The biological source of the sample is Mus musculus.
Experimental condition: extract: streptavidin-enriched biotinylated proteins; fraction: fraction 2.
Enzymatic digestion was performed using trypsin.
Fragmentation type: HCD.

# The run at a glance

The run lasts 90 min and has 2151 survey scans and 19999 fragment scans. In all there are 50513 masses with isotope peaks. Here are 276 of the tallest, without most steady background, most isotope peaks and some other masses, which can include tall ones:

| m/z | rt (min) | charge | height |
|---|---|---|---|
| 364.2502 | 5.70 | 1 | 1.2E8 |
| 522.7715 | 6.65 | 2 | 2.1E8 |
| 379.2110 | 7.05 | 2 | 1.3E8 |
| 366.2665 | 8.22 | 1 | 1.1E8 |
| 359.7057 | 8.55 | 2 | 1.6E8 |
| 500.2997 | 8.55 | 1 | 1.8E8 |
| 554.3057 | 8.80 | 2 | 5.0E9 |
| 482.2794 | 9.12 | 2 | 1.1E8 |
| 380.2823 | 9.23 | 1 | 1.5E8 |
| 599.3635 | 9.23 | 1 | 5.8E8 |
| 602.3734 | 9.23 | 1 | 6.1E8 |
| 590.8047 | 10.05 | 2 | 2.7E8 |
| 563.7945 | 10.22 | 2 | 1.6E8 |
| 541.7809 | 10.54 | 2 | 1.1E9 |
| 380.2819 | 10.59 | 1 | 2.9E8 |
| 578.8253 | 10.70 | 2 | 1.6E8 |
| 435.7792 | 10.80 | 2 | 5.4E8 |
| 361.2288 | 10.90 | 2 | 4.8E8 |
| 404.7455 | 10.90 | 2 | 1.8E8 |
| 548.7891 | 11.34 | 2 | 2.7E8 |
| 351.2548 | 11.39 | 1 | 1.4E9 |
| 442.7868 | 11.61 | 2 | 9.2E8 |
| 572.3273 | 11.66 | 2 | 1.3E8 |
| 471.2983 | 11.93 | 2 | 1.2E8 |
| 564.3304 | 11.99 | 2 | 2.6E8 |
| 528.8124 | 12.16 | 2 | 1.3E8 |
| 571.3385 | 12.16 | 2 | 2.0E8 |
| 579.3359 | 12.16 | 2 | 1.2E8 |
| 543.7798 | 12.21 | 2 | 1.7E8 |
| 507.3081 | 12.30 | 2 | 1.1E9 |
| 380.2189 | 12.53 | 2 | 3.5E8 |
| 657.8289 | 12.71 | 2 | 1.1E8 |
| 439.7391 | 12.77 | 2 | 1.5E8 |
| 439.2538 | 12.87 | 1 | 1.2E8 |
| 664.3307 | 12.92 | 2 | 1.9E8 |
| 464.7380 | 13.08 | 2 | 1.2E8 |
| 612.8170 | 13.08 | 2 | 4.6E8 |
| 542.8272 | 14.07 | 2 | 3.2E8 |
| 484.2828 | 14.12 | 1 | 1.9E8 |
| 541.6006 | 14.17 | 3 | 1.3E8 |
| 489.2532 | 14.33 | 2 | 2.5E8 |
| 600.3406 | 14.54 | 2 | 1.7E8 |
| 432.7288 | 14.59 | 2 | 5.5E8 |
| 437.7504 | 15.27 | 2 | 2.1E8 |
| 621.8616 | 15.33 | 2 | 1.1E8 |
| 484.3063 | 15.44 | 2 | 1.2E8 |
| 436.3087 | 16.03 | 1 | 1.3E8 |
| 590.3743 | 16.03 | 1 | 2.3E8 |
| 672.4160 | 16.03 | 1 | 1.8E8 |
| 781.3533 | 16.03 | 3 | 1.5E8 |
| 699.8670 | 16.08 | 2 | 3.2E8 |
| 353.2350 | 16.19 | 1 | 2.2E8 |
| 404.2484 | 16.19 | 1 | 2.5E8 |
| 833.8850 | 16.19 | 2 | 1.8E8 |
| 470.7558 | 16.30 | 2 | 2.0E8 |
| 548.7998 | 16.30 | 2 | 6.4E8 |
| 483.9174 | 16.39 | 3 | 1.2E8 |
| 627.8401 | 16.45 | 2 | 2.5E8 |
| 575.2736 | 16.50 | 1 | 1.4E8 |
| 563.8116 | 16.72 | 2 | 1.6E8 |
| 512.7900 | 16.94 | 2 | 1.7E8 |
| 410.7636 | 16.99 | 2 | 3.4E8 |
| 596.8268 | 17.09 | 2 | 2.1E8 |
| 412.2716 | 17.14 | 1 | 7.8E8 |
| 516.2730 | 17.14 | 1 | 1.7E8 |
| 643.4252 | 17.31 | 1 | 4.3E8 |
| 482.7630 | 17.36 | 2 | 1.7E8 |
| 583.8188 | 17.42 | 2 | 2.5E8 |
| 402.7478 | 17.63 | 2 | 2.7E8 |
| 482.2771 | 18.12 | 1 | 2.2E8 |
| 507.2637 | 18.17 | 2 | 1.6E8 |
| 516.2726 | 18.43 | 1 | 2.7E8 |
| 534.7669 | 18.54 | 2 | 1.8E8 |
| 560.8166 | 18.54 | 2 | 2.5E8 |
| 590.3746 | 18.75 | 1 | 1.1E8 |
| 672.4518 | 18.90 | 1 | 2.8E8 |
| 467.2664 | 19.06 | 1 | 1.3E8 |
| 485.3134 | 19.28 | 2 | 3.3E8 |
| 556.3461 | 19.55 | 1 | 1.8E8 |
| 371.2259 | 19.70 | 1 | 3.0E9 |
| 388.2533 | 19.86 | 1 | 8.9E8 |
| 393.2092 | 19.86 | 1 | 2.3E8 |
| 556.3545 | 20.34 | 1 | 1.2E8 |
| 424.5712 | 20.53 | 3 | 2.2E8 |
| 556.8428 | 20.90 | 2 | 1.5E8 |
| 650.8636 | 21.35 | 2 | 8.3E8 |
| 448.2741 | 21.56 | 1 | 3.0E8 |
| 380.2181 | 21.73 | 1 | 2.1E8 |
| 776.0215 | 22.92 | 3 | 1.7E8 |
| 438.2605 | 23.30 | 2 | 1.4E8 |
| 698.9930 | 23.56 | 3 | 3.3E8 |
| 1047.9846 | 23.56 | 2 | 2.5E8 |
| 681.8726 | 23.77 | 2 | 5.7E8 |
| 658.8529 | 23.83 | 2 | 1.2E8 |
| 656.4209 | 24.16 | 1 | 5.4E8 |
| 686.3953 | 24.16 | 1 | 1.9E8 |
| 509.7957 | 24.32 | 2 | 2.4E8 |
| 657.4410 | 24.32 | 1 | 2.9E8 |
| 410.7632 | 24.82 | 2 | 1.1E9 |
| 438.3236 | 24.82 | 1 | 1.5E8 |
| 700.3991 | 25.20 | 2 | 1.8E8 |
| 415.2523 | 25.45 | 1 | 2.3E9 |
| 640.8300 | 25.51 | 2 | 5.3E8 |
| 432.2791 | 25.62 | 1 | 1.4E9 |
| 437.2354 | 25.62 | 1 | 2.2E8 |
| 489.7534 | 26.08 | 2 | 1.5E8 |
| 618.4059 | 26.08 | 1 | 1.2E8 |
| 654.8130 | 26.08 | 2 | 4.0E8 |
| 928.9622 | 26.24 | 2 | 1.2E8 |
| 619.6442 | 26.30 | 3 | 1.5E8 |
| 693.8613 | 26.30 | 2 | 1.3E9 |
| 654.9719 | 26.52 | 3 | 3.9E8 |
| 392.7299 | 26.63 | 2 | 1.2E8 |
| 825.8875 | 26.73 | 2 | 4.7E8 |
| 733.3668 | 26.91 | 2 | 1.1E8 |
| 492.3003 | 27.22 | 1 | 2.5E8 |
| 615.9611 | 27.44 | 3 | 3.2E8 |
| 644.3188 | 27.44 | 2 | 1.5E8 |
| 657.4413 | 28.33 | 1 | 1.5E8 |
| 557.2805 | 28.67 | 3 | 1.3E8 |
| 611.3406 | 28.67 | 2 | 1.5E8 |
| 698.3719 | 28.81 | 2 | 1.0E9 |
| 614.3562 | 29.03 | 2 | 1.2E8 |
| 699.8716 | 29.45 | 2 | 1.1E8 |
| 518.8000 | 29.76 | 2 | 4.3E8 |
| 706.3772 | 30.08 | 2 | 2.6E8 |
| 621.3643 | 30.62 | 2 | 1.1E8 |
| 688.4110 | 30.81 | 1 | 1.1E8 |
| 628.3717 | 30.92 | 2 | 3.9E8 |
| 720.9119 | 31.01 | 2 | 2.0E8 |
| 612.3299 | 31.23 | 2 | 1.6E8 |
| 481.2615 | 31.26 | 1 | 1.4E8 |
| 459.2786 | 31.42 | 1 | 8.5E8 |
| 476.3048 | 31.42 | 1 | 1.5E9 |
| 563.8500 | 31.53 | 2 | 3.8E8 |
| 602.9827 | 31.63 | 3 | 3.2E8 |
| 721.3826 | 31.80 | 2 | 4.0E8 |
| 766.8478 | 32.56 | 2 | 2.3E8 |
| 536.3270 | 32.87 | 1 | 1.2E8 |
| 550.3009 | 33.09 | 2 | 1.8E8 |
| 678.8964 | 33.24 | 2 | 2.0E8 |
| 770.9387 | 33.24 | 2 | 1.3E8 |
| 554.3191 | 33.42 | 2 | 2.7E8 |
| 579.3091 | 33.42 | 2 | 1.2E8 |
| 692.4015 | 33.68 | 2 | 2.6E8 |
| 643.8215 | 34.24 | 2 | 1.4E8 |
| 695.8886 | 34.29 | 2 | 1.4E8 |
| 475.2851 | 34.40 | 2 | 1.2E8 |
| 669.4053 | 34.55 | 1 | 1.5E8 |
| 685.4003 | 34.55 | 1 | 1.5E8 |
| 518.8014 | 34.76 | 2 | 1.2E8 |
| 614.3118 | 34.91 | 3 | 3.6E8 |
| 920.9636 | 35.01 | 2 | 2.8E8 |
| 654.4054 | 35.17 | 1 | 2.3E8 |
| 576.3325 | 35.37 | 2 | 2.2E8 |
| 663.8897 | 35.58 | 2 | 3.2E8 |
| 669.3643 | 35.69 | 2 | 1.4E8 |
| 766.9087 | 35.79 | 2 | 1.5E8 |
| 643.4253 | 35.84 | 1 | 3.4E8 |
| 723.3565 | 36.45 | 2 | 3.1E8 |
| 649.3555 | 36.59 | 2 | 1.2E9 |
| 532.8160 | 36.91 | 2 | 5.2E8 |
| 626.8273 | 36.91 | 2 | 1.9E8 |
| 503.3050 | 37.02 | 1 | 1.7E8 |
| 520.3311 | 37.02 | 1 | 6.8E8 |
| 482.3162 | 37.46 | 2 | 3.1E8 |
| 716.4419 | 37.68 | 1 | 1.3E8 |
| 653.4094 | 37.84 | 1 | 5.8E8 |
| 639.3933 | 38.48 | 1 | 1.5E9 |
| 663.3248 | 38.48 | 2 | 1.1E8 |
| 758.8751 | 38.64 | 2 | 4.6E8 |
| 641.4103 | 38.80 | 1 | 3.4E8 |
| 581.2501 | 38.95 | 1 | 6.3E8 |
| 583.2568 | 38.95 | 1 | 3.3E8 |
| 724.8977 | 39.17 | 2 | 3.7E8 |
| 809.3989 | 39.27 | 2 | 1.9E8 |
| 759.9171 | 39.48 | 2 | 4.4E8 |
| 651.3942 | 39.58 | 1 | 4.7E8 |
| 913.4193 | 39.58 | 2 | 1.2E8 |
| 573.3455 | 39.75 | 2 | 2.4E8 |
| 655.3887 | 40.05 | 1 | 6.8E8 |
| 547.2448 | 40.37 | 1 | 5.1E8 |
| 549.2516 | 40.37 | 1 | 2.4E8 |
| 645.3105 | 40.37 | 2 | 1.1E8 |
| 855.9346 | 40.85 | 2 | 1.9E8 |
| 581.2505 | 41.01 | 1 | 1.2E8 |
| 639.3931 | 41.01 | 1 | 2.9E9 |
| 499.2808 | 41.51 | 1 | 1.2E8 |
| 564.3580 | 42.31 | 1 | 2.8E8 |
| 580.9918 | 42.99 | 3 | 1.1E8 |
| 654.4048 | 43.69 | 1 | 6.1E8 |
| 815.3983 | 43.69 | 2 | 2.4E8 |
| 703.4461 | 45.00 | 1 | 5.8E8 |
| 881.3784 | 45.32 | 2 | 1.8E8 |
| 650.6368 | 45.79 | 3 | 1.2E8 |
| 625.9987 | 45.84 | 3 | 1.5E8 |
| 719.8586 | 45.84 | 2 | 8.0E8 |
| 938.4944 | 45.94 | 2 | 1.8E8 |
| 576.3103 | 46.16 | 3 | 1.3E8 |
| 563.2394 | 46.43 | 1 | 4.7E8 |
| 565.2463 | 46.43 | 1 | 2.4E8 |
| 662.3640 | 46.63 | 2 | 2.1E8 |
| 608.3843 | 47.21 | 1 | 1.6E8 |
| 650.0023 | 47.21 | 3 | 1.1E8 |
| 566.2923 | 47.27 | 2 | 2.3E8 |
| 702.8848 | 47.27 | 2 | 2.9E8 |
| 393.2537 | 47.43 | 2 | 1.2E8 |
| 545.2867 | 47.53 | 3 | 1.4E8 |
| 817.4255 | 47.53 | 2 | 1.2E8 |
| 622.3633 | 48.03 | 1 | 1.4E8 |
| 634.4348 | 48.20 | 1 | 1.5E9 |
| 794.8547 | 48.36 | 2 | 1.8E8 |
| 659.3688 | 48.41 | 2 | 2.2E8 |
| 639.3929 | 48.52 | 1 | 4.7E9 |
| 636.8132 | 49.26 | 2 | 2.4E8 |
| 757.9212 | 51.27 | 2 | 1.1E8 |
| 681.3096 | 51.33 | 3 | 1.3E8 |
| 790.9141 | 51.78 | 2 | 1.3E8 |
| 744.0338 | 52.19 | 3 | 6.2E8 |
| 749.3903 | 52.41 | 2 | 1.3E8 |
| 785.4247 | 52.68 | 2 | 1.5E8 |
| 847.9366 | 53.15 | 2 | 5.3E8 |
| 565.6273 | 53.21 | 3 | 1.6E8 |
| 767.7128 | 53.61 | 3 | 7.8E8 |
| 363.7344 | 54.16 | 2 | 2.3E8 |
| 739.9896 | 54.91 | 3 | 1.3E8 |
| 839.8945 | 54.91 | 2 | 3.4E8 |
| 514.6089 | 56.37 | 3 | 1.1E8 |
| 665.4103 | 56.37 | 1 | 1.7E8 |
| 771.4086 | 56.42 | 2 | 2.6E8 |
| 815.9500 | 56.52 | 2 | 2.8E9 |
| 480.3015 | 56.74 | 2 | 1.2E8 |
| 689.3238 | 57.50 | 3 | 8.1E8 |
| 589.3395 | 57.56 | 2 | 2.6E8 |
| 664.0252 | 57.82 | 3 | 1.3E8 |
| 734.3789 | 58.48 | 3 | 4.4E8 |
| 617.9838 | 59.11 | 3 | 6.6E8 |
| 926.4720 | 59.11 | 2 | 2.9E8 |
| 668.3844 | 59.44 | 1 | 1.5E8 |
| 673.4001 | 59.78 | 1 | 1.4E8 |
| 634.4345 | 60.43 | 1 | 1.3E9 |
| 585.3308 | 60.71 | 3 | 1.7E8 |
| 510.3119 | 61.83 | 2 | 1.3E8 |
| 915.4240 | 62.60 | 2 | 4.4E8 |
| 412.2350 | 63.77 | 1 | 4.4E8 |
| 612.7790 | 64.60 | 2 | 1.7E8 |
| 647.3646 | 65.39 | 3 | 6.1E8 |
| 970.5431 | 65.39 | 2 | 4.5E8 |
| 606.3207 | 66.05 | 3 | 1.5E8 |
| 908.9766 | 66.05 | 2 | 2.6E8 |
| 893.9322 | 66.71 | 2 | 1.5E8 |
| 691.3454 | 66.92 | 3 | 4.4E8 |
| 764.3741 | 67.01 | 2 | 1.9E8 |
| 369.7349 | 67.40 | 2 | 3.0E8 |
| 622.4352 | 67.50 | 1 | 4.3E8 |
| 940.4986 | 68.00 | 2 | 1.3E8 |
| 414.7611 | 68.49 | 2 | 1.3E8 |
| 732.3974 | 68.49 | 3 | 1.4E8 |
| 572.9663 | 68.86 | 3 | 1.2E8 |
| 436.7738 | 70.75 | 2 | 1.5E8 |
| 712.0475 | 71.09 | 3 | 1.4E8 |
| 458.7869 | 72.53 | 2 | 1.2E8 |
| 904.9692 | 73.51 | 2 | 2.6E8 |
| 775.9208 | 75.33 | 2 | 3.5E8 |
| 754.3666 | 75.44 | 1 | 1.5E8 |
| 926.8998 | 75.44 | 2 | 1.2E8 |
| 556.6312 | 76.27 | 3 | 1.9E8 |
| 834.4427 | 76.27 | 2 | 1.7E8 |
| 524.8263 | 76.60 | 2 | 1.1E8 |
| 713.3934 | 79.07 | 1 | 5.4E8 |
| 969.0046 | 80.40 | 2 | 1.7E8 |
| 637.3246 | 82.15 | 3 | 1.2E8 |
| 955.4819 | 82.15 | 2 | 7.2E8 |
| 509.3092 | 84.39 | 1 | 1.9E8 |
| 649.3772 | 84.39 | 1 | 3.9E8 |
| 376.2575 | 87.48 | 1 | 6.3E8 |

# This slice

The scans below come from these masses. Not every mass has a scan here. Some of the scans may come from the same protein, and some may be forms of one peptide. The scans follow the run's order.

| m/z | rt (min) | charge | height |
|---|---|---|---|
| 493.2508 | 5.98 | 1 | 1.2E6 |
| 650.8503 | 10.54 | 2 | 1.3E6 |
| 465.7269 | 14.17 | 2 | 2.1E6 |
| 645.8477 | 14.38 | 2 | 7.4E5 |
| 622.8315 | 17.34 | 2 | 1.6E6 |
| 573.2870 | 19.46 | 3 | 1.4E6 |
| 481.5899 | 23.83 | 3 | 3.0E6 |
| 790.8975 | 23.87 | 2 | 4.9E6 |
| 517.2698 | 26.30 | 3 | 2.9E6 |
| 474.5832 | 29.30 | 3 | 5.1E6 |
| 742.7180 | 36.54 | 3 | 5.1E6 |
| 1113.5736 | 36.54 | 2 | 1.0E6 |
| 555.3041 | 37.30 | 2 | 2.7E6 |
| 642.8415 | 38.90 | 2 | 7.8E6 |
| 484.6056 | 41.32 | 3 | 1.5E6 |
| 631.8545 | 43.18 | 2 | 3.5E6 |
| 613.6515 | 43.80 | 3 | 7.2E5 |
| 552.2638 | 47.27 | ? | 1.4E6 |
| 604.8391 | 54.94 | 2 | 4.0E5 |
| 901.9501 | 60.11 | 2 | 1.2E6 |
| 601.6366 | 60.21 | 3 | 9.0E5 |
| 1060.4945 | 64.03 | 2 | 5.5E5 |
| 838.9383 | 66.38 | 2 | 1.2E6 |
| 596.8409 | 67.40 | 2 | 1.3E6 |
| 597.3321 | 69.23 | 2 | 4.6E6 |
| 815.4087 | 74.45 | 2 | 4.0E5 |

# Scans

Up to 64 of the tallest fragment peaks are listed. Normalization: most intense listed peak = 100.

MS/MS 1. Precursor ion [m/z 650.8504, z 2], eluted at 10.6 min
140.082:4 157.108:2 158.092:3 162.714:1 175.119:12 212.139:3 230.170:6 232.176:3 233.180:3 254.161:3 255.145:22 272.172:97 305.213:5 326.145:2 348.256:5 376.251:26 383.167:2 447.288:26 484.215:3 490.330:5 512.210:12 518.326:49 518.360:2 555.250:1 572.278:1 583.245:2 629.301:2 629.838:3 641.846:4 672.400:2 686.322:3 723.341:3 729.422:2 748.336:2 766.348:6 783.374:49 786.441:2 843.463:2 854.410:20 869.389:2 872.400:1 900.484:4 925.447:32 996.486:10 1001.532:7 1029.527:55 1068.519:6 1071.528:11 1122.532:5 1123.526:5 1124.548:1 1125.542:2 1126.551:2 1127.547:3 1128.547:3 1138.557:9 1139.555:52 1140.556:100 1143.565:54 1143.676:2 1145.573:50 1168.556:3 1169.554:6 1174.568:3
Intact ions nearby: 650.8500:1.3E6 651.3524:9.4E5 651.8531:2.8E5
Best match: (tmtpro)-AAAPGGGGGEPR (99%)
From: Mitogen-activated protein kinase 3 (Mapk3, Q63844)
Assigned peaks: y1 175.119, y2 272.172, y6 572.278, y7 629.301, y8 686.322, y9 783.374, y10 854.410, y11 925.447, b1 376.251, b2 447.288, b3 518.326, b5 672.400, b6 729.422, b7 786.441, b8 843.463, b9 900.484, b10 1029.527, y1-18 157.108, y1-17 158.092, y2-18 254.161, y2-17 255.145, y6-17 555.250, y9-17 766.348, a1 348.256, a3 490.330, a10 1001.532, precursor-18(2+) 641.846, int(PGGGG) 326.145, int(PGGGGG) 383.167, whole tag 305.213

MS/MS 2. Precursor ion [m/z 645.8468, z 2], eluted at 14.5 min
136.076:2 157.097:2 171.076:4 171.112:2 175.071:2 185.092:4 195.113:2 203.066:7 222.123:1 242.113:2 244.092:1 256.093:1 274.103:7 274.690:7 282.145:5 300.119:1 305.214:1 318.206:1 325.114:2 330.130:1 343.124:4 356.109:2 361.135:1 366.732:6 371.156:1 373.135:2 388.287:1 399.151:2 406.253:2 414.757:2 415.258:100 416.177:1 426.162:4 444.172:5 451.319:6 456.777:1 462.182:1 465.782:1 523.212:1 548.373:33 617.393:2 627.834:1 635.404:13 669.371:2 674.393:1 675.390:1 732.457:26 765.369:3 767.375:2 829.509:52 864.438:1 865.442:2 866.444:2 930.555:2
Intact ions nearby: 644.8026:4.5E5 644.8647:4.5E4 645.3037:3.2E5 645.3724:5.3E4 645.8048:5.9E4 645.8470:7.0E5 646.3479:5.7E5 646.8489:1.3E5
Best match: SDASTPPSPK(tmtpro) (99%)
From: Calnexin (Canx, P35564)
Assigned peaks: y1 451.319, y2 548.373, y3 635.404, y4 732.457, y5 829.509, y5(2+) 415.258, y6 930.555, y6(2+) 465.782, b2 203.066, b3 274.103, b4 361.135, b5 462.182, y3-18 617.393, y5-18(2+) 406.253, y6-18(2+) 456.777, b3-18 256.093, b4-18 343.124, b5-18 444.172, a2 175.071, int(PS-28) 157.097, int(PS) 185.092, int(PP) 195.113, int(PPS) 282.145, whole tag 305.214

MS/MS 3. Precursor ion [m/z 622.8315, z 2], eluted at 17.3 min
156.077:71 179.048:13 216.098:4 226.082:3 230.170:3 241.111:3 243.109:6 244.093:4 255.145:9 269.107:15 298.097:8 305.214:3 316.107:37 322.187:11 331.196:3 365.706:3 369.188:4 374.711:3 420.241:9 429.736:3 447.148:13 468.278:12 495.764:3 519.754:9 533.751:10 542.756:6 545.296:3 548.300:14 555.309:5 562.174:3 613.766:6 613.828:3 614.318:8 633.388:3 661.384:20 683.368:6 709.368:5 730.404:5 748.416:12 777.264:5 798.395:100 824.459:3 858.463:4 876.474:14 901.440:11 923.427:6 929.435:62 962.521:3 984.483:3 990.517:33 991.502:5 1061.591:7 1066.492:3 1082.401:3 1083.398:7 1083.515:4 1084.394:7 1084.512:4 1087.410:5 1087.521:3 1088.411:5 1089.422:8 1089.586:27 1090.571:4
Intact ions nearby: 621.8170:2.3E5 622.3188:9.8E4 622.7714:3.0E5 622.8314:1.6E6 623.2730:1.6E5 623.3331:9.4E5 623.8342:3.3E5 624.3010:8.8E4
Best match: (tmtpro)-DQLSQNVH (99%)
From: SH2 domain-containing protein 5 (Sh2d5, Q8JZW5)
Assigned peaks: y1 156.077, y2 255.145, y3 369.188, b1 420.241, b2 548.300, b3 661.384, b4 748.416, b5 876.474, b6 990.517, b7 1089.586, b4-18 730.404, b5-18 858.463, a3 633.388, a6 962.521, a7 1061.591, precursor-18(2+) 613.828, precursor-17(2+) 614.318, whole tag 305.214

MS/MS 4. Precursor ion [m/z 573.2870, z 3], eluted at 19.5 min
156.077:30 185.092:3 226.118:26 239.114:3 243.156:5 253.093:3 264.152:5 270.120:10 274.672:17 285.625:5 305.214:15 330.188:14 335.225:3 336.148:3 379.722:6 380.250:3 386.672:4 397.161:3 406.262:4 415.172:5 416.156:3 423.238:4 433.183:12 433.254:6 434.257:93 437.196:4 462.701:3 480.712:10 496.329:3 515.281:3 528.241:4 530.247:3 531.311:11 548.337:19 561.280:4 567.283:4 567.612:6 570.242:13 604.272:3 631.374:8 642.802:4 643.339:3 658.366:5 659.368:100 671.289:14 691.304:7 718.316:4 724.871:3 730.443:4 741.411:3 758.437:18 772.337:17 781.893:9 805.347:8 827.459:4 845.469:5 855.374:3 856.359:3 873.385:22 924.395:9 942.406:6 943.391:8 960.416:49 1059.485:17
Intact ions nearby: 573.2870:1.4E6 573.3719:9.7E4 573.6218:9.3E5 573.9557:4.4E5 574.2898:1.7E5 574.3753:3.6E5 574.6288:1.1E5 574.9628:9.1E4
Best match: (tmtpro)-EPQVSTTTHYNH (99%)
From: Receptor-type tyrosine-protein phosphatase zeta (Ptprz1, B9EKR1)
Assigned peaks: y1 156.077, y2 270.120, y3 433.183, y4 570.242, y4(2+) 285.625, y5 671.289, y5(2+) 336.148, y6 772.337, y6(2+) 386.672, y7 873.385, y7(2+) 437.196, y8 960.416, y8(2+) 480.712, y9 1059.485, y9(2+) 530.247, y11(2+) 642.802, b1 434.257, b2 531.311, b3 659.368, b4 758.437, b5 845.469, b9(2+) 643.339, b10(2+) 724.871, b11(2+) 781.893, y2-17 253.093, y3-18 415.172, y3-17 416.156, y7-18 855.374, y7-17 856.359, y8-18 942.406, y8-17 943.391, b4-17 741.411, b5-18 827.459, a1 406.262, a3 631.374, a4 730.443, precursor-18(3+) 567.283, precursor-17(3+) 567.612, int(PQ) 226.118, int(TH) 239.114, whole tag 305.214

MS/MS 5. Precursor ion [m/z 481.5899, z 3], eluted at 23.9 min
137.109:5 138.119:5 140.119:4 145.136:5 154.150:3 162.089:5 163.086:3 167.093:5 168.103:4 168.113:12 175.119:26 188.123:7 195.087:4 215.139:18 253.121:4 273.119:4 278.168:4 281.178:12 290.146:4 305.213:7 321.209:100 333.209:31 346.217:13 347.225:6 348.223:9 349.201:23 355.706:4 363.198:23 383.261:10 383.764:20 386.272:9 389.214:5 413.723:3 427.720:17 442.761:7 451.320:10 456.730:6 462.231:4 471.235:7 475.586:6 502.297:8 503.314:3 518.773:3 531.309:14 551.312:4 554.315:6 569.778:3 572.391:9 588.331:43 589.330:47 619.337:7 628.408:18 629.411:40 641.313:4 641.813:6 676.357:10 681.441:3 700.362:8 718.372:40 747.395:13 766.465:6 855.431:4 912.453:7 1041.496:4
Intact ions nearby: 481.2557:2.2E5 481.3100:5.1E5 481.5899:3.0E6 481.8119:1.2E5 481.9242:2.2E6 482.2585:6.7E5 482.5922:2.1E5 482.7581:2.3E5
Best match: (tmtpro)-PEGHESLVDR (99%)
From: Valine--tRNA ligase (Vars1, Q9Z1Q9)
Assigned peaks: y1 175.119, y2 290.146, y3 389.214, y4 502.297, y5 589.330, y6 718.372, y7 855.431, y8 912.453, y8(2+) 456.730, y9 1041.496, b2 531.309, b3 588.331, b4(2+) 363.198, b5(2+) 427.720, b6(2+) 471.235, y2-17 273.119, y6-18 700.362, b6-18(2+) 462.231, b7-18(2+) 518.773, a2 503.314, precursor-18(3+) 475.586, whole tag 305.213

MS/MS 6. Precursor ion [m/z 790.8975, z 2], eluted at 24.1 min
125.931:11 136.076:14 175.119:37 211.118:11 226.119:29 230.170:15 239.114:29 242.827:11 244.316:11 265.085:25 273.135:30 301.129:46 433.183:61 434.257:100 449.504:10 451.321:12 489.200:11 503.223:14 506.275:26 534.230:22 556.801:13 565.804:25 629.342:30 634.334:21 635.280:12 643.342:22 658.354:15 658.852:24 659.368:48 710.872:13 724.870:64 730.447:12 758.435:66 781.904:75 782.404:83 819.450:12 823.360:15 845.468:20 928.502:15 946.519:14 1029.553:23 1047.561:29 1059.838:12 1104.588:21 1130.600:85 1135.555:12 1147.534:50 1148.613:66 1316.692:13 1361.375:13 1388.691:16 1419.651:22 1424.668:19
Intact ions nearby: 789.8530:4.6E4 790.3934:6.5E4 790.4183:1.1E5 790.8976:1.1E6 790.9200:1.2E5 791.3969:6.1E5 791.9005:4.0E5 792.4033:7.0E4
Against scan 4, the neutral mass is about 137.06 Da lighter. The peaks in common include scan 4's b1, b3, b4, b5, b9(2+) and b10(2+). Shifted by that mass: scan 4's y4 to 433.183 (y3 here), y5 to 534.230 (y4 here), y6 to 635.280 (y5 here), y8 to 823.360 (y7 here).
Best match: (tmtpro)-EPQVSTTTHYN (99%)
From: Receptor-type tyrosine-protein phosphatase zeta (Ptprz1, B9EKR1)
Assigned peaks: y3 433.183, y4 534.230, y5 635.280, y7 823.360, y10 1147.534, b1 434.257, b3 659.368, b4 758.435, b5 845.468, b6 946.519, b7 1047.561, b8 1148.613, b9(2+) 643.342, b10(2+) 724.870, b6-18 928.502, b7-18 1029.553, b8-18 1130.600, b9-18(2+) 634.334, int(TH-28) 211.118, int(PQ) 226.119, int(TH) 239.114, int(HY-28) 273.135, int(HY) 301.129, int(TTHY) 503.223, immonium Y 136.076

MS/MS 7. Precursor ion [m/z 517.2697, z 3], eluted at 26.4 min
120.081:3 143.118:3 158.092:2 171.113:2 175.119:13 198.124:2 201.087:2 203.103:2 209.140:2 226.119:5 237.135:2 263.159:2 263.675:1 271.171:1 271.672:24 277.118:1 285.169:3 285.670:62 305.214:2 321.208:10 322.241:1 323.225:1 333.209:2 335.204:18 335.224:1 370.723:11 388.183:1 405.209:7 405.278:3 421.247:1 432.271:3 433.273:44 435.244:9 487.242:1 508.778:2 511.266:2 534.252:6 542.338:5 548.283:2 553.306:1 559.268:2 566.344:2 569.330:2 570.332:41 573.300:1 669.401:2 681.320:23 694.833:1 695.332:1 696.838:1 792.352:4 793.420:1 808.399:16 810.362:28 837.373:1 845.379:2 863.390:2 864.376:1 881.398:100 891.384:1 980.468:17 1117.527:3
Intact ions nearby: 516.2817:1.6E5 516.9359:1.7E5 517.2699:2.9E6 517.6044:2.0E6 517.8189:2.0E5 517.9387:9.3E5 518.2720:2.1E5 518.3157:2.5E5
Best match: (tmtpro)-QHVAEFETER (99%)
From: Receptor-type tyrosine-protein phosphatase zeta (Ptprz1, B9EKR1)
Assigned peaks: y1 175.119, y3 405.209, y4 534.252, y5 681.320, y6 810.362, y7 881.398, y8 980.468, y9 1117.527, y9(2+) 559.268, b1 433.273, b2 570.332, b2(2+) 285.670, b3 669.401, b3(2+) 335.204, b4(2+) 370.723, b5(2+) 435.244, b6(2+) 508.778, b7(2+) 573.300, y1-17 158.092, y3-17 388.183, y6-18 792.352, y7-18 863.390, y7-17 864.376, b2-17 553.306, a1 405.278, a2 542.338, precursor-18(3+) 511.266, int(VA-28) 143.118, int(VA) 171.113, int(AE) 201.087, int(HV-28) 209.140, int(HV) 237.135, int(EF) 277.118, immonium F 120.081, whole tag 305.214

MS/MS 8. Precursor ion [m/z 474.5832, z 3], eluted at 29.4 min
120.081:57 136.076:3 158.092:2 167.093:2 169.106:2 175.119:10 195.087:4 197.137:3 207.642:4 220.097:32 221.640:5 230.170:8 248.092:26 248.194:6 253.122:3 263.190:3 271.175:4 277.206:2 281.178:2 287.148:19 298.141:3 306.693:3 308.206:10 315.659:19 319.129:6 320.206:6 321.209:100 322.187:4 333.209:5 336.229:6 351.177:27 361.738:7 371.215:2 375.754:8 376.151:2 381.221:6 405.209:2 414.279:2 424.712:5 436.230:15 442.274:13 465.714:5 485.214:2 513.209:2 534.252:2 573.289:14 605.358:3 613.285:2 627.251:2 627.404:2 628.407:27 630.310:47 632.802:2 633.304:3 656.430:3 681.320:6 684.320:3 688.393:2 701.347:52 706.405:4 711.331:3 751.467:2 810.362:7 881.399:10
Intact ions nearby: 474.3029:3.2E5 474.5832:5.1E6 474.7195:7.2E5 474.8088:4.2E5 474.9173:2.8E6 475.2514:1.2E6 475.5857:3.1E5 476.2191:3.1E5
Relative to scan 7, the neutral mass is about 128.06 Da lighter. Recurring here: scan 7's y1, y3, y4, y5, y6 and y7. Shifted by that mass, divided by the ion's charge: that scan's b2 to 442.274 (b1 here), b2(2+) to 221.640 (b1(2+) here), b3(2+) to 271.175 (b2(2+) here), b4(2+) to 306.693 (b3(2+) here), b5(2+) to 371.215 (b4(2+) here).
Best match: (tmtpro)-HVAEFETER (90%)
From: Receptor-type tyrosine-protein phosphatase zeta (Ptprz1, B9EKR1)
Assigned peaks: y1 175.119, y3 405.209, y4 534.252, y5 681.320, y6 810.362, y7 881.399, b1 442.274, b1(2+) 221.640, b2(2+) 271.175, b3(2+) 306.693, b4(2+) 371.215, y1-17 158.092, a1 414.279, immonium F 120.081

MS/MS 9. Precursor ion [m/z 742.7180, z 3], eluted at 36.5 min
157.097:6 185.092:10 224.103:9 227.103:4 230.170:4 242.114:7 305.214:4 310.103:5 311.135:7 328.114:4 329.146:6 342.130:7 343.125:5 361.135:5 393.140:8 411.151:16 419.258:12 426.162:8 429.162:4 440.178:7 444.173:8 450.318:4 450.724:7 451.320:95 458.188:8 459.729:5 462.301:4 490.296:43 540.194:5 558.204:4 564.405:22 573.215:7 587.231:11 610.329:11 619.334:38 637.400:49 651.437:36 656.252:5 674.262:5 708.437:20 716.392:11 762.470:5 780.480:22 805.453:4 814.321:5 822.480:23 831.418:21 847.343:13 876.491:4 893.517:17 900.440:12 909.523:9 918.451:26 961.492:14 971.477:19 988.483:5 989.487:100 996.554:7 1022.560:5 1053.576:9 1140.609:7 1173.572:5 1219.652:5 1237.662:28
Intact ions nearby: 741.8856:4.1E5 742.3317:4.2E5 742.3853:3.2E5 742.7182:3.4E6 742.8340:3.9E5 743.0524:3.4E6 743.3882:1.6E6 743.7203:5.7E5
Best match: (tmtpro)-NAPEDSAPSGSEESLK(tmtpro) (99%)
From: Receptor-type tyrosine-protein phosphatase zeta (Ptprz1, B9EKR1)
Assigned peaks: y1 451.320, y2 564.405, y3 651.437, y4 780.480, y5 909.523, y6 996.554, y7 1053.576, y8 1140.609, y9 1237.662, y9(2+) 619.334, b1 419.258, b2 490.296, b4 716.392, b5 831.418, b6 918.451, b7 989.487, b9 1173.572, y4-18 762.470, y9-18 1219.652, y9-18(2+) 610.329, b6-18 900.440, b7-18 971.477, a2 462.301, a7 961.492, int(PS-28) 157.097, int(PS) 185.092, int(PSG-18) 224.103, int(PE) 227.103, int(PSG) 242.114, int(PSGS) 329.146, int(PED) 342.130, int(SGSE) 361.135, int(PEDS) 429.162, int(PSGSE) 458.188, int(PSGSEE) 587.231, whole tag 305.214

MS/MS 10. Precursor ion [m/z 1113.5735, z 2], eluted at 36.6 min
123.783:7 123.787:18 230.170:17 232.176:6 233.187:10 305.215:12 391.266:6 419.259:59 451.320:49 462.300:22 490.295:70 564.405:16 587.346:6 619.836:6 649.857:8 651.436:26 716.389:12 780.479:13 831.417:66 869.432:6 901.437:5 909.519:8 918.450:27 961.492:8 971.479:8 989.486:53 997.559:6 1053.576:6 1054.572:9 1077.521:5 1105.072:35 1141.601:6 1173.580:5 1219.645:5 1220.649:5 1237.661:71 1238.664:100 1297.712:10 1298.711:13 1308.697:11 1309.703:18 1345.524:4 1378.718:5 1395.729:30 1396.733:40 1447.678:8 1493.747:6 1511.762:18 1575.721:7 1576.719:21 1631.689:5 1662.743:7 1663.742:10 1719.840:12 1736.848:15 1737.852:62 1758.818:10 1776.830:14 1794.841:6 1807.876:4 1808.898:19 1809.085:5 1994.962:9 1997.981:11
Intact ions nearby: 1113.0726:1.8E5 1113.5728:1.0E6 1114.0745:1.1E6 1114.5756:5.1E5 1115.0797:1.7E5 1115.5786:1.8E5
Same neutral mass as scan 9, in a different charge state and at about the same time. The peaks in common include scan 9's b9, y1, y2, y3, y4, y5, y7 and y9.
Best match: (tmtpro)-NAPEDSAPSGSEESLK(tmtpro) (99%)
From: Receptor-type tyrosine-protein phosphatase zeta (Ptprz1, B9EKR1)
Assigned peaks: y1 451.320, y2 564.405, y3 651.436, y4 780.479, y5 909.519, y7 1053.576, y9 1237.661, y10 1308.697, y11 1395.729, y14 1736.848, y15 1807.876, b1 419.259, b2 490.295, b3 587.346, b4 716.389, b5 831.417, b6 918.450, b7 989.486, b9 1173.580, b13 1575.721, b14 1662.743, y9-18 1219.645, y14-17 1719.840, b7-18 971.479, a1 391.266, a2 462.300, a7 961.492, whole tag 305.215, y9-18+i 1220.649, y9+i 1238.664, y11+i 1396.733, b14+i 1663.742

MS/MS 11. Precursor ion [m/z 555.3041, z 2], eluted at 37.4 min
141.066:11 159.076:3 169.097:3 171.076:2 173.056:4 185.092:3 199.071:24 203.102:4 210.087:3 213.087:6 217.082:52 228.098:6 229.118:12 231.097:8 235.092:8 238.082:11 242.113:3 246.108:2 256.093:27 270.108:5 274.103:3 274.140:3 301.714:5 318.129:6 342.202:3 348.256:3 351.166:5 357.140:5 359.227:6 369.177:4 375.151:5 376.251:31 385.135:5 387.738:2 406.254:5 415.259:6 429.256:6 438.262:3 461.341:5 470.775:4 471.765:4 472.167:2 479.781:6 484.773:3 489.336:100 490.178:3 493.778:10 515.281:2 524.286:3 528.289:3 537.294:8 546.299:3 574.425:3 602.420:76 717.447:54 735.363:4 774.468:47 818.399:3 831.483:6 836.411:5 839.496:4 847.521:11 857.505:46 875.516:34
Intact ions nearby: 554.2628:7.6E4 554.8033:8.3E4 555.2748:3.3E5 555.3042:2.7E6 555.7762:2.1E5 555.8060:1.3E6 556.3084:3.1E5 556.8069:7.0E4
Best match: (tmtpro)-AIIDGTES (99%)
From: Receptor-type tyrosine-protein phosphatase zeta (Ptprz1, B9EKR1)
Assigned peaks: y2 235.092, b1 376.251, b2 489.336, b3 602.420, b4 717.447, b5 774.468, b6 875.516, y2-18 217.082, y3-18 318.129, y4-18 375.151, y5-18 490.178, b6-18 857.505, a1 348.256, a2 461.341, a3 574.425, a6 847.521, precursor-18(2+) 546.299, int(GT-18) 141.066, int(GT) 159.076, int(DG) 173.056, int(TE-28) 203.102, int(TE-18) 213.087, int(ID) 229.118, int(TE) 231.097, int(DGT-18) 256.093, int(DGT) 274.103, int(IID) 342.202

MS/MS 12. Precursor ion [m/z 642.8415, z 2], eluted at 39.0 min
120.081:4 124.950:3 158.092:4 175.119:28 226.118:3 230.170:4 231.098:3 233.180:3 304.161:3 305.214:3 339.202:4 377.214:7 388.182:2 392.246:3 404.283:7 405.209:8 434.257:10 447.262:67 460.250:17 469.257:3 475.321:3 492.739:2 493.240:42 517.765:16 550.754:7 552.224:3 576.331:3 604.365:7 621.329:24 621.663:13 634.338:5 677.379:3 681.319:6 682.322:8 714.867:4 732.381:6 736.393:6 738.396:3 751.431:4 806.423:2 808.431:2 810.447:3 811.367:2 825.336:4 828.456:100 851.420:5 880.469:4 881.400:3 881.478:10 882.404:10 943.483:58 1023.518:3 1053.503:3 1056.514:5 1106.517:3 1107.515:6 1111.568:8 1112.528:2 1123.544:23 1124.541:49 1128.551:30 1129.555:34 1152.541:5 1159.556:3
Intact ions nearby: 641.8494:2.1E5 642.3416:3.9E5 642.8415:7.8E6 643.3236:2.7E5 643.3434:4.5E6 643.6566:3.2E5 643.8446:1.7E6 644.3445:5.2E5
Relative to scan 8, this peptide measures about 137.06 Da lighter. The peaks in common include scan 8's y1, y3, y5 and y7.
Best match: (tmtpro)-VAEFETER (90%)
From: Receptor-type tyrosine-protein phosphatase zeta (Ptprz1, B9EKR1)
Assigned peaks: y1 175.119, y2 304.161, y3 405.209, y5 681.319, y7 881.400, b1 404.283, b2 475.321, b3 604.365, b4 751.431, b5 880.469, y1-17 158.092, y3-17 388.182, immonium F 120.081, whole tag 305.214

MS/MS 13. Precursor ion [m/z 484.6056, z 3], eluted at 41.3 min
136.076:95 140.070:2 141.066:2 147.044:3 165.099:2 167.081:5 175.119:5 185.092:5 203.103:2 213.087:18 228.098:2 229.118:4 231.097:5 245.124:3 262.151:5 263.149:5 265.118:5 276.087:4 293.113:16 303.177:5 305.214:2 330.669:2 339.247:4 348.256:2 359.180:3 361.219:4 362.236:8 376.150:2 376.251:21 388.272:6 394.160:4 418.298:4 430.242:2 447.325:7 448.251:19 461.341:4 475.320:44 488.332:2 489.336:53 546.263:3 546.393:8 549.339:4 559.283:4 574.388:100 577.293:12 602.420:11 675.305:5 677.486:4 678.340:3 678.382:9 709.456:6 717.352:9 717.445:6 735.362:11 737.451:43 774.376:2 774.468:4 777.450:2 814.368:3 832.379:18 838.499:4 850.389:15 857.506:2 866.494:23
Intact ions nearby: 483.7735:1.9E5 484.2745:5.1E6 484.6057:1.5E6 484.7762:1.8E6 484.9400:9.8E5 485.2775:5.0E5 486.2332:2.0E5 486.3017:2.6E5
Relative to scan 11, this peptide measures about 342.20 Da heavier. The peaks in common include that scan's b1, b2, b3, b4 and b5. Moved by the same mass: scan 11's y2 to 577.293 (y5 here).
Best match: (tmtpro)-AIIDGTESVSR (99%)
From: Receptor-type tyrosine-protein phosphatase zeta (Ptprz1, B9EKR1)
Assigned peaks: y1 175.119, y2 262.151, y3 361.219, y4 448.251, y5 577.293, y6 678.340, y7 735.362, y8 850.389, b1 376.251, b2 489.336, b3 602.420, b4 717.445, b5 774.468, y2-17 245.124, y4-18 430.242, y5-18 559.283, y6-18(2+) 330.669, y7-18 717.352, y7-18(2+) 359.180, y8-18 832.379, b6-18 857.506, a1 348.256, a2 461.341, whole tag 305.214
Probably co-isolated: (tmtpro)-LMEVEQDQR (3+, m/z 484.59): y2 303.177, y4 546.263, b2 549.339, y5 675.305, b3 678.382, y6 774.376, b4 777.450

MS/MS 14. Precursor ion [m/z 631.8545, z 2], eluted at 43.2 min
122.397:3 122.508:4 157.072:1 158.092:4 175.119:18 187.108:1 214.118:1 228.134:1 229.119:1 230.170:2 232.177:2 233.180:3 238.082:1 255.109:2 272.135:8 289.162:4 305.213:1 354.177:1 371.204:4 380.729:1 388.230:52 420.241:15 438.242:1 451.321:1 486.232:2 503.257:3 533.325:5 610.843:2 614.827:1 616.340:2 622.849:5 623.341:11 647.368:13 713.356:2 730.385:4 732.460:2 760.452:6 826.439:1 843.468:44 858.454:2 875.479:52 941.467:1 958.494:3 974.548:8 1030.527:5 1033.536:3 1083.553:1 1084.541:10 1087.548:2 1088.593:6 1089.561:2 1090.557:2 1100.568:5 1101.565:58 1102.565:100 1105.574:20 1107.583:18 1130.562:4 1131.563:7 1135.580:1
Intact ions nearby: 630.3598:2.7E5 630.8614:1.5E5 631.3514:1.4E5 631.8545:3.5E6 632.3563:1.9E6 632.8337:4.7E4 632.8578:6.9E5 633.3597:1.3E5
Best match: (tmtpro)-DINLDVNR (99%)
From: Valine--tRNA ligase (Vars1, Q9Z1Q9)
Assigned peaks: y1 175.119, y2 289.162, y3 388.230, y4 503.257, y5 616.340, y6 730.385, y7 843.468, b1 420.241, b2 533.325, b3 647.368, b4 760.452, b5 875.479, b6 974.548, b7 1088.593, y1-17 158.092, y2-17 272.135, y3-17 371.204, y4-17 486.232, y6-17 713.356, y7-17 826.439, b5-17 858.454, a4 732.460, precursor-18(2+) 622.849, precursor-17(2+) 623.341, int(VN) 214.118, int(IN) 228.134, int(LD) 229.119, whole tag 305.213

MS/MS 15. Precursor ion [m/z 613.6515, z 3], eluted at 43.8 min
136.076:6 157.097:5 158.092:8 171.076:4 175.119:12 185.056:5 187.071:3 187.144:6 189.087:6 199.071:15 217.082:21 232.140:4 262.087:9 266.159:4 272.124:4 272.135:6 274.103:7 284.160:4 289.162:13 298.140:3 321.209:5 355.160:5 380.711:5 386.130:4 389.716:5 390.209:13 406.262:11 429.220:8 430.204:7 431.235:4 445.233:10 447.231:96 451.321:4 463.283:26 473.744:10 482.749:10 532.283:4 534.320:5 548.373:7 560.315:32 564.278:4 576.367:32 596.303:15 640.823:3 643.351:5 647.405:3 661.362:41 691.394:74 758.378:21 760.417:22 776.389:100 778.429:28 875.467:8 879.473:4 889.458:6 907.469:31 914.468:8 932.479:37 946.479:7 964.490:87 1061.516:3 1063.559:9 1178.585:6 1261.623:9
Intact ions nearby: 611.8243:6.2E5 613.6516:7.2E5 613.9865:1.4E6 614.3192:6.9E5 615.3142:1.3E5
Best match: (tmtpro)-TGLDSEGVDTIGTGGR (99%)
From: ubiquitinyl hydrolase 1 (Usp35, M0QWN7)
Assigned peaks: y1 175.119, y2 232.140, y3 289.162, y4 390.209, y5 447.231, y6 560.315, y7 661.362, y8 776.389, y10 932.479, y11 1061.516, b1 406.262, b2 463.283, b3 576.367, b4 691.394, b5 778.429, b6 907.469, b7 964.490, b8 1063.559, b9 1178.585, y1-17 158.092, y3-17 272.135, y5-18 429.220, y5-17 430.204, y7-18 643.351, y8-18 758.378, y10-18 914.468, b5-18 760.417, b6-18 889.458, b7-18 946.479, b10-18 1261.623, a3 548.373, a6 879.473, int(GV) 157.097, int(EG) 187.071, int(SE-28) 189.087, int(SE-18) 199.071, int(SE) 217.082, int(GVD) 272.124, int(SEG) 274.103

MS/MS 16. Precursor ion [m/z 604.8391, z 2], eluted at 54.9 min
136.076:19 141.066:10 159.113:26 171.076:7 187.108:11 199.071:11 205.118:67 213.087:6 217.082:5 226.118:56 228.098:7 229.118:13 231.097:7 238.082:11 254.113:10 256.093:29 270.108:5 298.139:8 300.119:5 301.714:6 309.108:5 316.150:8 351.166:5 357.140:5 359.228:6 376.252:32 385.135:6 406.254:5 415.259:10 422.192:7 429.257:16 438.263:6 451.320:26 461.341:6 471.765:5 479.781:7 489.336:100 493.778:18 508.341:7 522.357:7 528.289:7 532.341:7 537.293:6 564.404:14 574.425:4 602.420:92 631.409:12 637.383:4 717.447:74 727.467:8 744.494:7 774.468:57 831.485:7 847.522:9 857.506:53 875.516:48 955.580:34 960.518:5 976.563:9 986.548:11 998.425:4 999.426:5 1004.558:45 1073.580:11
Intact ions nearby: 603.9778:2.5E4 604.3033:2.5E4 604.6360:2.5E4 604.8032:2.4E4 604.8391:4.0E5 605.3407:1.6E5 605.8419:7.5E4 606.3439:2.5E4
Relative to scan 11, this peptide measures about 99.07 Da heavier. The peaks in common include that scan's b1, b2, b3, b4, b5 and b6.
Best match: (tmtpro)-AIIDGTESV (99%)
From: Receptor-type tyrosine-protein phosphatase zeta (Ptprz1, B9EKR1)
Assigned peaks: y2 205.118, b1 376.252, b2 489.336, b3 602.420, b4 717.447, b5 774.468, b6 875.516, b7 1004.558, y2-18 187.108, y3-18 316.150, b6-18 857.506, b7-18 986.548, b8-18 1073.580, a2 461.341, a3 574.425, a6 847.522, a7 976.563, int(ES-18) 199.071, int(TE-18) 213.087, int(ES) 217.082, int(ID) 229.118, int(TE) 231.097

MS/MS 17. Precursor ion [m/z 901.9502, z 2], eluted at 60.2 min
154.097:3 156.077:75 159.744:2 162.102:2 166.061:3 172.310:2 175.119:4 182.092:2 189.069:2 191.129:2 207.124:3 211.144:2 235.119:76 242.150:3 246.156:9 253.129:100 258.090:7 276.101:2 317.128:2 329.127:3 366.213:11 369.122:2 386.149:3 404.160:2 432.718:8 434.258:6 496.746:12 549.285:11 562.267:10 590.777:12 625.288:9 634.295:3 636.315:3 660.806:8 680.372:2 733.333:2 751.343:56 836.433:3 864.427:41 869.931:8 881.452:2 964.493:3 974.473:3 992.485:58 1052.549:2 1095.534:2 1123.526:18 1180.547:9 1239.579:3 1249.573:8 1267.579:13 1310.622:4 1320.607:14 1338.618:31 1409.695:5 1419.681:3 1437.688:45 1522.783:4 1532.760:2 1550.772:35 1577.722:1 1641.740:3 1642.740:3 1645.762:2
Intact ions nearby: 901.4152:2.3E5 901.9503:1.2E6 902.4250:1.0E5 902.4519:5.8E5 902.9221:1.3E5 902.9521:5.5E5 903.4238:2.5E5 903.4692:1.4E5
Best match: (tmtpro)-EDSDIQMGSAVLPH (99%)
From: Receptor-type tyrosine-protein phosphatase zeta (Ptprz1, B9EKR1)
Assigned peaks: y1 156.077, y2 253.129, y3 366.213, y7 680.372, y10 1052.549, b1 434.258, b2 549.285, b3 636.315, b4 751.343, b5 864.427, b6 992.485, b7 1123.526, b8 1180.547, b9 1267.579, b10 1338.618, b11 1437.688, b12 1550.772, y2-18 235.119, b4-18 733.333, b6-18 974.473, b9-18 1249.573, b10-18 1320.607, b11-18 1419.681, b12-18 1532.760, a5 836.433, a6 964.493, a7 1095.534, a9 1239.579, a10 1310.622, a11 1409.695, a12 1522.783, int(MG) 189.069, int(LP) 211.144, int(IQ) 242.150, int(MGS-18) 258.090, int(MGS) 276.101, int(QMG) 317.128, int(QMGS) 404.160

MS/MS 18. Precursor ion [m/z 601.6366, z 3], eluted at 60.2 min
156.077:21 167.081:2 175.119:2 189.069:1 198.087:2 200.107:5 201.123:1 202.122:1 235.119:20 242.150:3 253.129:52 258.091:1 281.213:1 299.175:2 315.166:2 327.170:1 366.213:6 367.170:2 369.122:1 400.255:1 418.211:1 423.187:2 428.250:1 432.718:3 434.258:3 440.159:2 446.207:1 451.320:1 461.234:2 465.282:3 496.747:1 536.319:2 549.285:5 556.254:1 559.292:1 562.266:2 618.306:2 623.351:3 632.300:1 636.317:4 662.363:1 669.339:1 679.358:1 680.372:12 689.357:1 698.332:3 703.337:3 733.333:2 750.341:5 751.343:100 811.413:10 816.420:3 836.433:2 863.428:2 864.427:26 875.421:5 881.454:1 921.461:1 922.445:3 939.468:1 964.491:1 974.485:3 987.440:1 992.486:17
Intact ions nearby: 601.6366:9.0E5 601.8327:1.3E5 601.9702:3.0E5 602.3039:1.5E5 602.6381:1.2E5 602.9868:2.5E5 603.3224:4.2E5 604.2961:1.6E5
The same neutral mass as scan 17, at another charge and at about the same time. Recurring here: scan 17's b3, b4, b5, b6, y1, y2, y3 and y7.
Best match: (tmtpro)-EDSDIQMGSAVLPH (99%)
From: Receptor-type tyrosine-protein phosphatase zeta (Ptprz1, B9EKR1)
Assigned peaks: y1 156.077, y2 253.129, y3 366.213, y4 465.282, y5 536.319, y6 623.351, y7 680.372, y8 811.413, y9 939.468, b1 434.258, b2 549.285, b3 636.317, b4 751.343, b5 864.427, b6 992.486, y2-18 235.119, y7-18 662.363, y9-18 921.461, y9-17 922.445, y9-18(2+) 461.234, b3-18 618.306, b4-18 733.333, a5 836.433, a6 964.491, int(MG) 189.069, int(IQ) 242.150, int(GSAV) 315.166

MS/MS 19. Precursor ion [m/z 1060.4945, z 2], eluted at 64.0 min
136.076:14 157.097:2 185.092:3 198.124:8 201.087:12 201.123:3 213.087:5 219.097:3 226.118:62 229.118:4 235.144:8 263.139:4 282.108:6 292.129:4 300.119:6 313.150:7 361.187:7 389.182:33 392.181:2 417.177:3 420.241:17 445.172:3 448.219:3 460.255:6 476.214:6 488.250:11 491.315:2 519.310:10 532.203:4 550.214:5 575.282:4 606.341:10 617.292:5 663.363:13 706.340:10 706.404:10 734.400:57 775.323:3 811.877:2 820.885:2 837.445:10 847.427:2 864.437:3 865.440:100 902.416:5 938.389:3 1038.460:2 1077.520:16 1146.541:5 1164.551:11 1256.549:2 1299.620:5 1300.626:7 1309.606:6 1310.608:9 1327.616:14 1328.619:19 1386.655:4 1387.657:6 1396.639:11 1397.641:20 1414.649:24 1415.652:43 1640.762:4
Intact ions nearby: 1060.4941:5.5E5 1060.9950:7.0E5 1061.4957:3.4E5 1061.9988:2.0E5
Best match: (tmtpro)-DVSGAMPDSYSPQYVEA (99%)
From: Valine--tRNA ligase (Vars1, Q9Z1Q9)
Assigned peaks: y2 219.097, y6 706.340, b1 420.241, b2 519.310, b3 606.341, b4 663.363, b5 734.400, b6 865.440, b8 1077.520, b9 1164.551, b10 1327.616, b11 1414.649, y2-18 201.087, b6-18 847.427, b9-18 1146.541, b10-18 1309.606, b11-18 1396.639, a2 491.315, a5 706.404, a6 837.445, a10 1299.620, a11 1386.655, int(SP-28) 157.097, int(SP) 185.092, int(PQ-28) 198.124, int(VE-28) 201.123, int(PD) 213.087, int(PQ) 226.118, int(VE) 229.118, int(YV-28) 235.144, int(YV) 263.139, int(PDS-18) 282.108, int(QY) 292.129, int(PDS) 300.119, int(SPQ) 313.150, int(PQY) 389.182, int(YVE) 392.181, int(YSPQ) 476.214, int(PQYV) 488.250, int(PDSYS) 550.214, int(PQYVE) 617.292, immonium Y 136.076, a10+i 1300.626, b10-18+i 1310.608, b10+i 1328.619, a11+i 1387.657

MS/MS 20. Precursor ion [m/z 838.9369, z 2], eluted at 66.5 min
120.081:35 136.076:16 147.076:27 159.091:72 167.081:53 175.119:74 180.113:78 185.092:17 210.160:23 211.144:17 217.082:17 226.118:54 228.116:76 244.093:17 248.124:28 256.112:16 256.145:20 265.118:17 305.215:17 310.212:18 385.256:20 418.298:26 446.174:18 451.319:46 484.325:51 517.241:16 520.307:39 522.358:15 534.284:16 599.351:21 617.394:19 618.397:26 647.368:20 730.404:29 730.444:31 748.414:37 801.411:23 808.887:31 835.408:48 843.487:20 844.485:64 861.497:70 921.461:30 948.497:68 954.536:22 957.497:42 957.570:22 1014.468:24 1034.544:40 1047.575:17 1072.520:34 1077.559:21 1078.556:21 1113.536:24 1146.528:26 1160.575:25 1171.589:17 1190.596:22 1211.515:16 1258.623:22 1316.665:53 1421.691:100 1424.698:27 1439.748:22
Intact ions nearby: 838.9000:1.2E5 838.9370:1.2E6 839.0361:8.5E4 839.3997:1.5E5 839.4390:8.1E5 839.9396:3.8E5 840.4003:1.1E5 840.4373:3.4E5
Best match: (tmtpro)-QSPINIDEDLTQ (90%)
From: Receptor-type tyrosine-protein phosphatase zeta (Ptprz1, B9EKR1)
Assigned peaks: y1 147.076, y2 248.124, b2 520.307, b4 730.444, b5 844.485, b6 957.570, b9 1316.665, b3-18 599.351, whole tag 305.215

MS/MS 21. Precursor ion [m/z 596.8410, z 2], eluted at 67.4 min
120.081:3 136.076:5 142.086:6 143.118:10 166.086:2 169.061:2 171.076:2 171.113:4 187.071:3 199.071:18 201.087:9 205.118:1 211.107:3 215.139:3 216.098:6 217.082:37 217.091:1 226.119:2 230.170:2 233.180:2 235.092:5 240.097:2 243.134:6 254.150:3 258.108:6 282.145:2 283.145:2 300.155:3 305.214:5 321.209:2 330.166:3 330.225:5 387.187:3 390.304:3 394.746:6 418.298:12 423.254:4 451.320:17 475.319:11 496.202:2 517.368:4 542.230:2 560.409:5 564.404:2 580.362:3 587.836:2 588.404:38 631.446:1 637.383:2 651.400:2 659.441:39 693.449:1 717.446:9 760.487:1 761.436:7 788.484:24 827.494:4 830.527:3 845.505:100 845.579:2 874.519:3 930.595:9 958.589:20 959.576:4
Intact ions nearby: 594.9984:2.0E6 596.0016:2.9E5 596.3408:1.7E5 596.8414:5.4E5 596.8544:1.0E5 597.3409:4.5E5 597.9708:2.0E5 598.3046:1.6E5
Best match: (tmtpro)-IGLAEGLES (99%)
From: Receptor-type tyrosine-protein phosphatase zeta (Ptprz1, B9EKR1)
Assigned peaks: y2 235.092, b1 418.298, b2 475.319, b3 588.404, b4 659.441, b5 788.484, b6 845.505, b7 958.589, y2-18 217.082, y3-18 330.166, y4-18 387.187, b6-18 827.494, a1 390.304, a3 560.409, a4 631.446, a5 760.487, a7 930.595, precursor-18(2+) 587.836, int(GL-28) 143.118, int(EG-18) 169.061, int(GL) 171.113, int(EG) 187.071, int(AE) 201.087, int(LE-28) 215.139, int(AEG-18) 240.097, int(LE) 243.134, int(AEG) 258.108, int(EGL-18) 282.145, int(EGL) 300.155, whole tag 305.214

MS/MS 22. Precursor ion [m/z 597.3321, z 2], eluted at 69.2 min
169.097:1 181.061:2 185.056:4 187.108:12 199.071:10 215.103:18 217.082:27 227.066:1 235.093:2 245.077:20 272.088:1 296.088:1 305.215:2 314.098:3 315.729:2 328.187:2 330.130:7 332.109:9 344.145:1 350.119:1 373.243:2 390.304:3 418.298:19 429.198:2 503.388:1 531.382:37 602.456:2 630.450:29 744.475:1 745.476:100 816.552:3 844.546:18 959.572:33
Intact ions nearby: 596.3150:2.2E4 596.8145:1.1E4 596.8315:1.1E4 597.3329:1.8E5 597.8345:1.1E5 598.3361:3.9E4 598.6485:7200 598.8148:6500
Best match: (tmtpro)-LLVDVDES (99%)
From: Splicing factor 3B subunit 1 (Sf3b1, Q99NB9)
Assigned peaks: y2 235.093, y3 350.119, b1 418.298, b2 531.382, b3 630.450, b4 745.476, b5 844.546, b6 959.572, y2-18 217.082, y3-18 332.109, a1 390.304, a2 503.388, a3 602.456, a5 816.552, int(VD-28) 187.108, int(VD) 215.103, int(DE-18) 227.066, int(DE) 245.077, int(LVD) 328.187, int(DVD) 330.130, int(VDE) 344.145, int(VDVD) 429.198, whole tag 305.215

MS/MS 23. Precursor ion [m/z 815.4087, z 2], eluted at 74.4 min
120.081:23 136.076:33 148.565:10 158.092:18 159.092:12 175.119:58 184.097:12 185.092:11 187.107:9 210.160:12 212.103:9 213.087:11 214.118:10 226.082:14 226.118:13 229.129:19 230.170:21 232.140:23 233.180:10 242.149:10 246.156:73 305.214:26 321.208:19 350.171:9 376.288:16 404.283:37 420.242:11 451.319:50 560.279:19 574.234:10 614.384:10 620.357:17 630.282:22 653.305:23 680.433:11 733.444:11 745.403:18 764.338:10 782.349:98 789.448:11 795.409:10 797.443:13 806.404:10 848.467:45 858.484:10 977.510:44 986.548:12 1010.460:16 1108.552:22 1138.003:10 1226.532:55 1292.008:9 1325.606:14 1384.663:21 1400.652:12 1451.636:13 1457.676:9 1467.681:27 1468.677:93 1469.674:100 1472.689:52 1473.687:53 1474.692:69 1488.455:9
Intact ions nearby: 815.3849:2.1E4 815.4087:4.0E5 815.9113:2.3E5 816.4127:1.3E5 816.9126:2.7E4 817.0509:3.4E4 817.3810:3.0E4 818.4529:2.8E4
Best match: (tmtpro)-VSEIDEMFEAR (99%)
From: Cholesterol transporter ABCA5 (Abca5, Q8K448)
Assigned peaks: y1 175.119, y2 246.156, y5 653.305, y6 782.349, y8 1010.460, y10 1226.532, b1 404.283, b3 620.357, b4 733.444, b5 848.467, b6 977.510, b7 1108.552, b9 1384.663, y1-17 158.092, y2-17 229.129, y6-18 764.338, a1 376.288, precursor-18(2+) 806.404, immonium F 120.081, whole tag 305.214

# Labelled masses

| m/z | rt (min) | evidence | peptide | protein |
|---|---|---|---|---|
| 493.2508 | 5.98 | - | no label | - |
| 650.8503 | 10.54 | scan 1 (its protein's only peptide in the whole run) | (tmtpro)-AAAPGGGGGEPR | Mapk3 (rests on one peptide) |
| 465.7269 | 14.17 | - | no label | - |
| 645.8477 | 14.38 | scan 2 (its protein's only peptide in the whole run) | SDASTPPSPK(tmtpro) | Canx (rests on one peptide) |
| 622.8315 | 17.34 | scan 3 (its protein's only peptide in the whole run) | (tmtpro)-DQLSQNVH | Sh2d5 (rests on one peptide) |
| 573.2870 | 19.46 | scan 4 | (tmtpro)-EPQVSTTTHYNH | Ptprz1 |
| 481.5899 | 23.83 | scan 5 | (tmtpro)-PEGHESLVDR | Vars1 |
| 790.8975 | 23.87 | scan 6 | (tmtpro)-EPQVSTTTHYN | Ptprz1 |
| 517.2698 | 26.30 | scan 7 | (tmtpro)-QHVAEFETER | Ptprz1 |
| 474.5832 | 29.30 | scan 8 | (tmtpro)-HVAEFETER | Ptprz1 |
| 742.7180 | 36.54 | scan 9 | (tmtpro)-NAPEDSAPSGSEESLK(tmtpro) | Ptprz1 |
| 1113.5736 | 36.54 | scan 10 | (tmtpro)-NAPEDSAPSGSEESLK(tmtpro) | Ptprz1 |
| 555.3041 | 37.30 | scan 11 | (tmtpro)-AIIDGTES | Ptprz1 |
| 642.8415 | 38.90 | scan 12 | (tmtpro)-VAEFETER | Ptprz1 |
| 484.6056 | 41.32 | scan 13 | (tmtpro)-AIIDGTESVSR | Ptprz1 |
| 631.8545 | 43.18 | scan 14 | (tmtpro)-DINLDVNR | Vars1 |
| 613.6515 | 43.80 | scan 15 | (tmtpro)-TGLDSEGVDTIGTGGR | Usp35 |
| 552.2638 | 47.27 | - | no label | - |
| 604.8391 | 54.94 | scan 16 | (tmtpro)-AIIDGTESV | Ptprz1 |
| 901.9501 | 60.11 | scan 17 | (tmtpro)-EDSDIQMGSAVLPH | Ptprz1 |
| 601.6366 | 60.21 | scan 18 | (tmtpro)-EDSDIQMGSAVLPH | Ptprz1 |
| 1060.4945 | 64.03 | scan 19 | (tmtpro)-DVSGAMPDSYSPQYVEA | Vars1 |
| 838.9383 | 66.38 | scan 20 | (tmtpro)-QSPINIDEDLTQ | Ptprz1 |
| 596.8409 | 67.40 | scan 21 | (tmtpro)-IGLAEGLES | Ptprz1 |
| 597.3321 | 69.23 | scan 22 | (tmtpro)-LLVDVDES | Sf3b1 |
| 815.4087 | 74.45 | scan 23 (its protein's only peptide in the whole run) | (tmtpro)-VSEIDEMFEAR | Abca5 (rests on one peptide) |

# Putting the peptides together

- Scans 4, 6, 7, 8, 9, 10, 11, 12, 13, 16, 17, 18, 20 and 21: 12 peptides of Receptor-type tyrosine-protein phosphatase zeta (Ptprz1, B9EKR1). These scans cover residues 61-72, 195-205, 458-469, 505-514, 637-652, 1517-1530 and 1622-1630 of its 2312 residues.
- Scans 5, 14 and 19: 3 peptides of Valine--tRNA ligase (Vars1, Q9Z1Q9). These scans cover residues 290-306, 934-941 and 975-984 of its 1263 residues.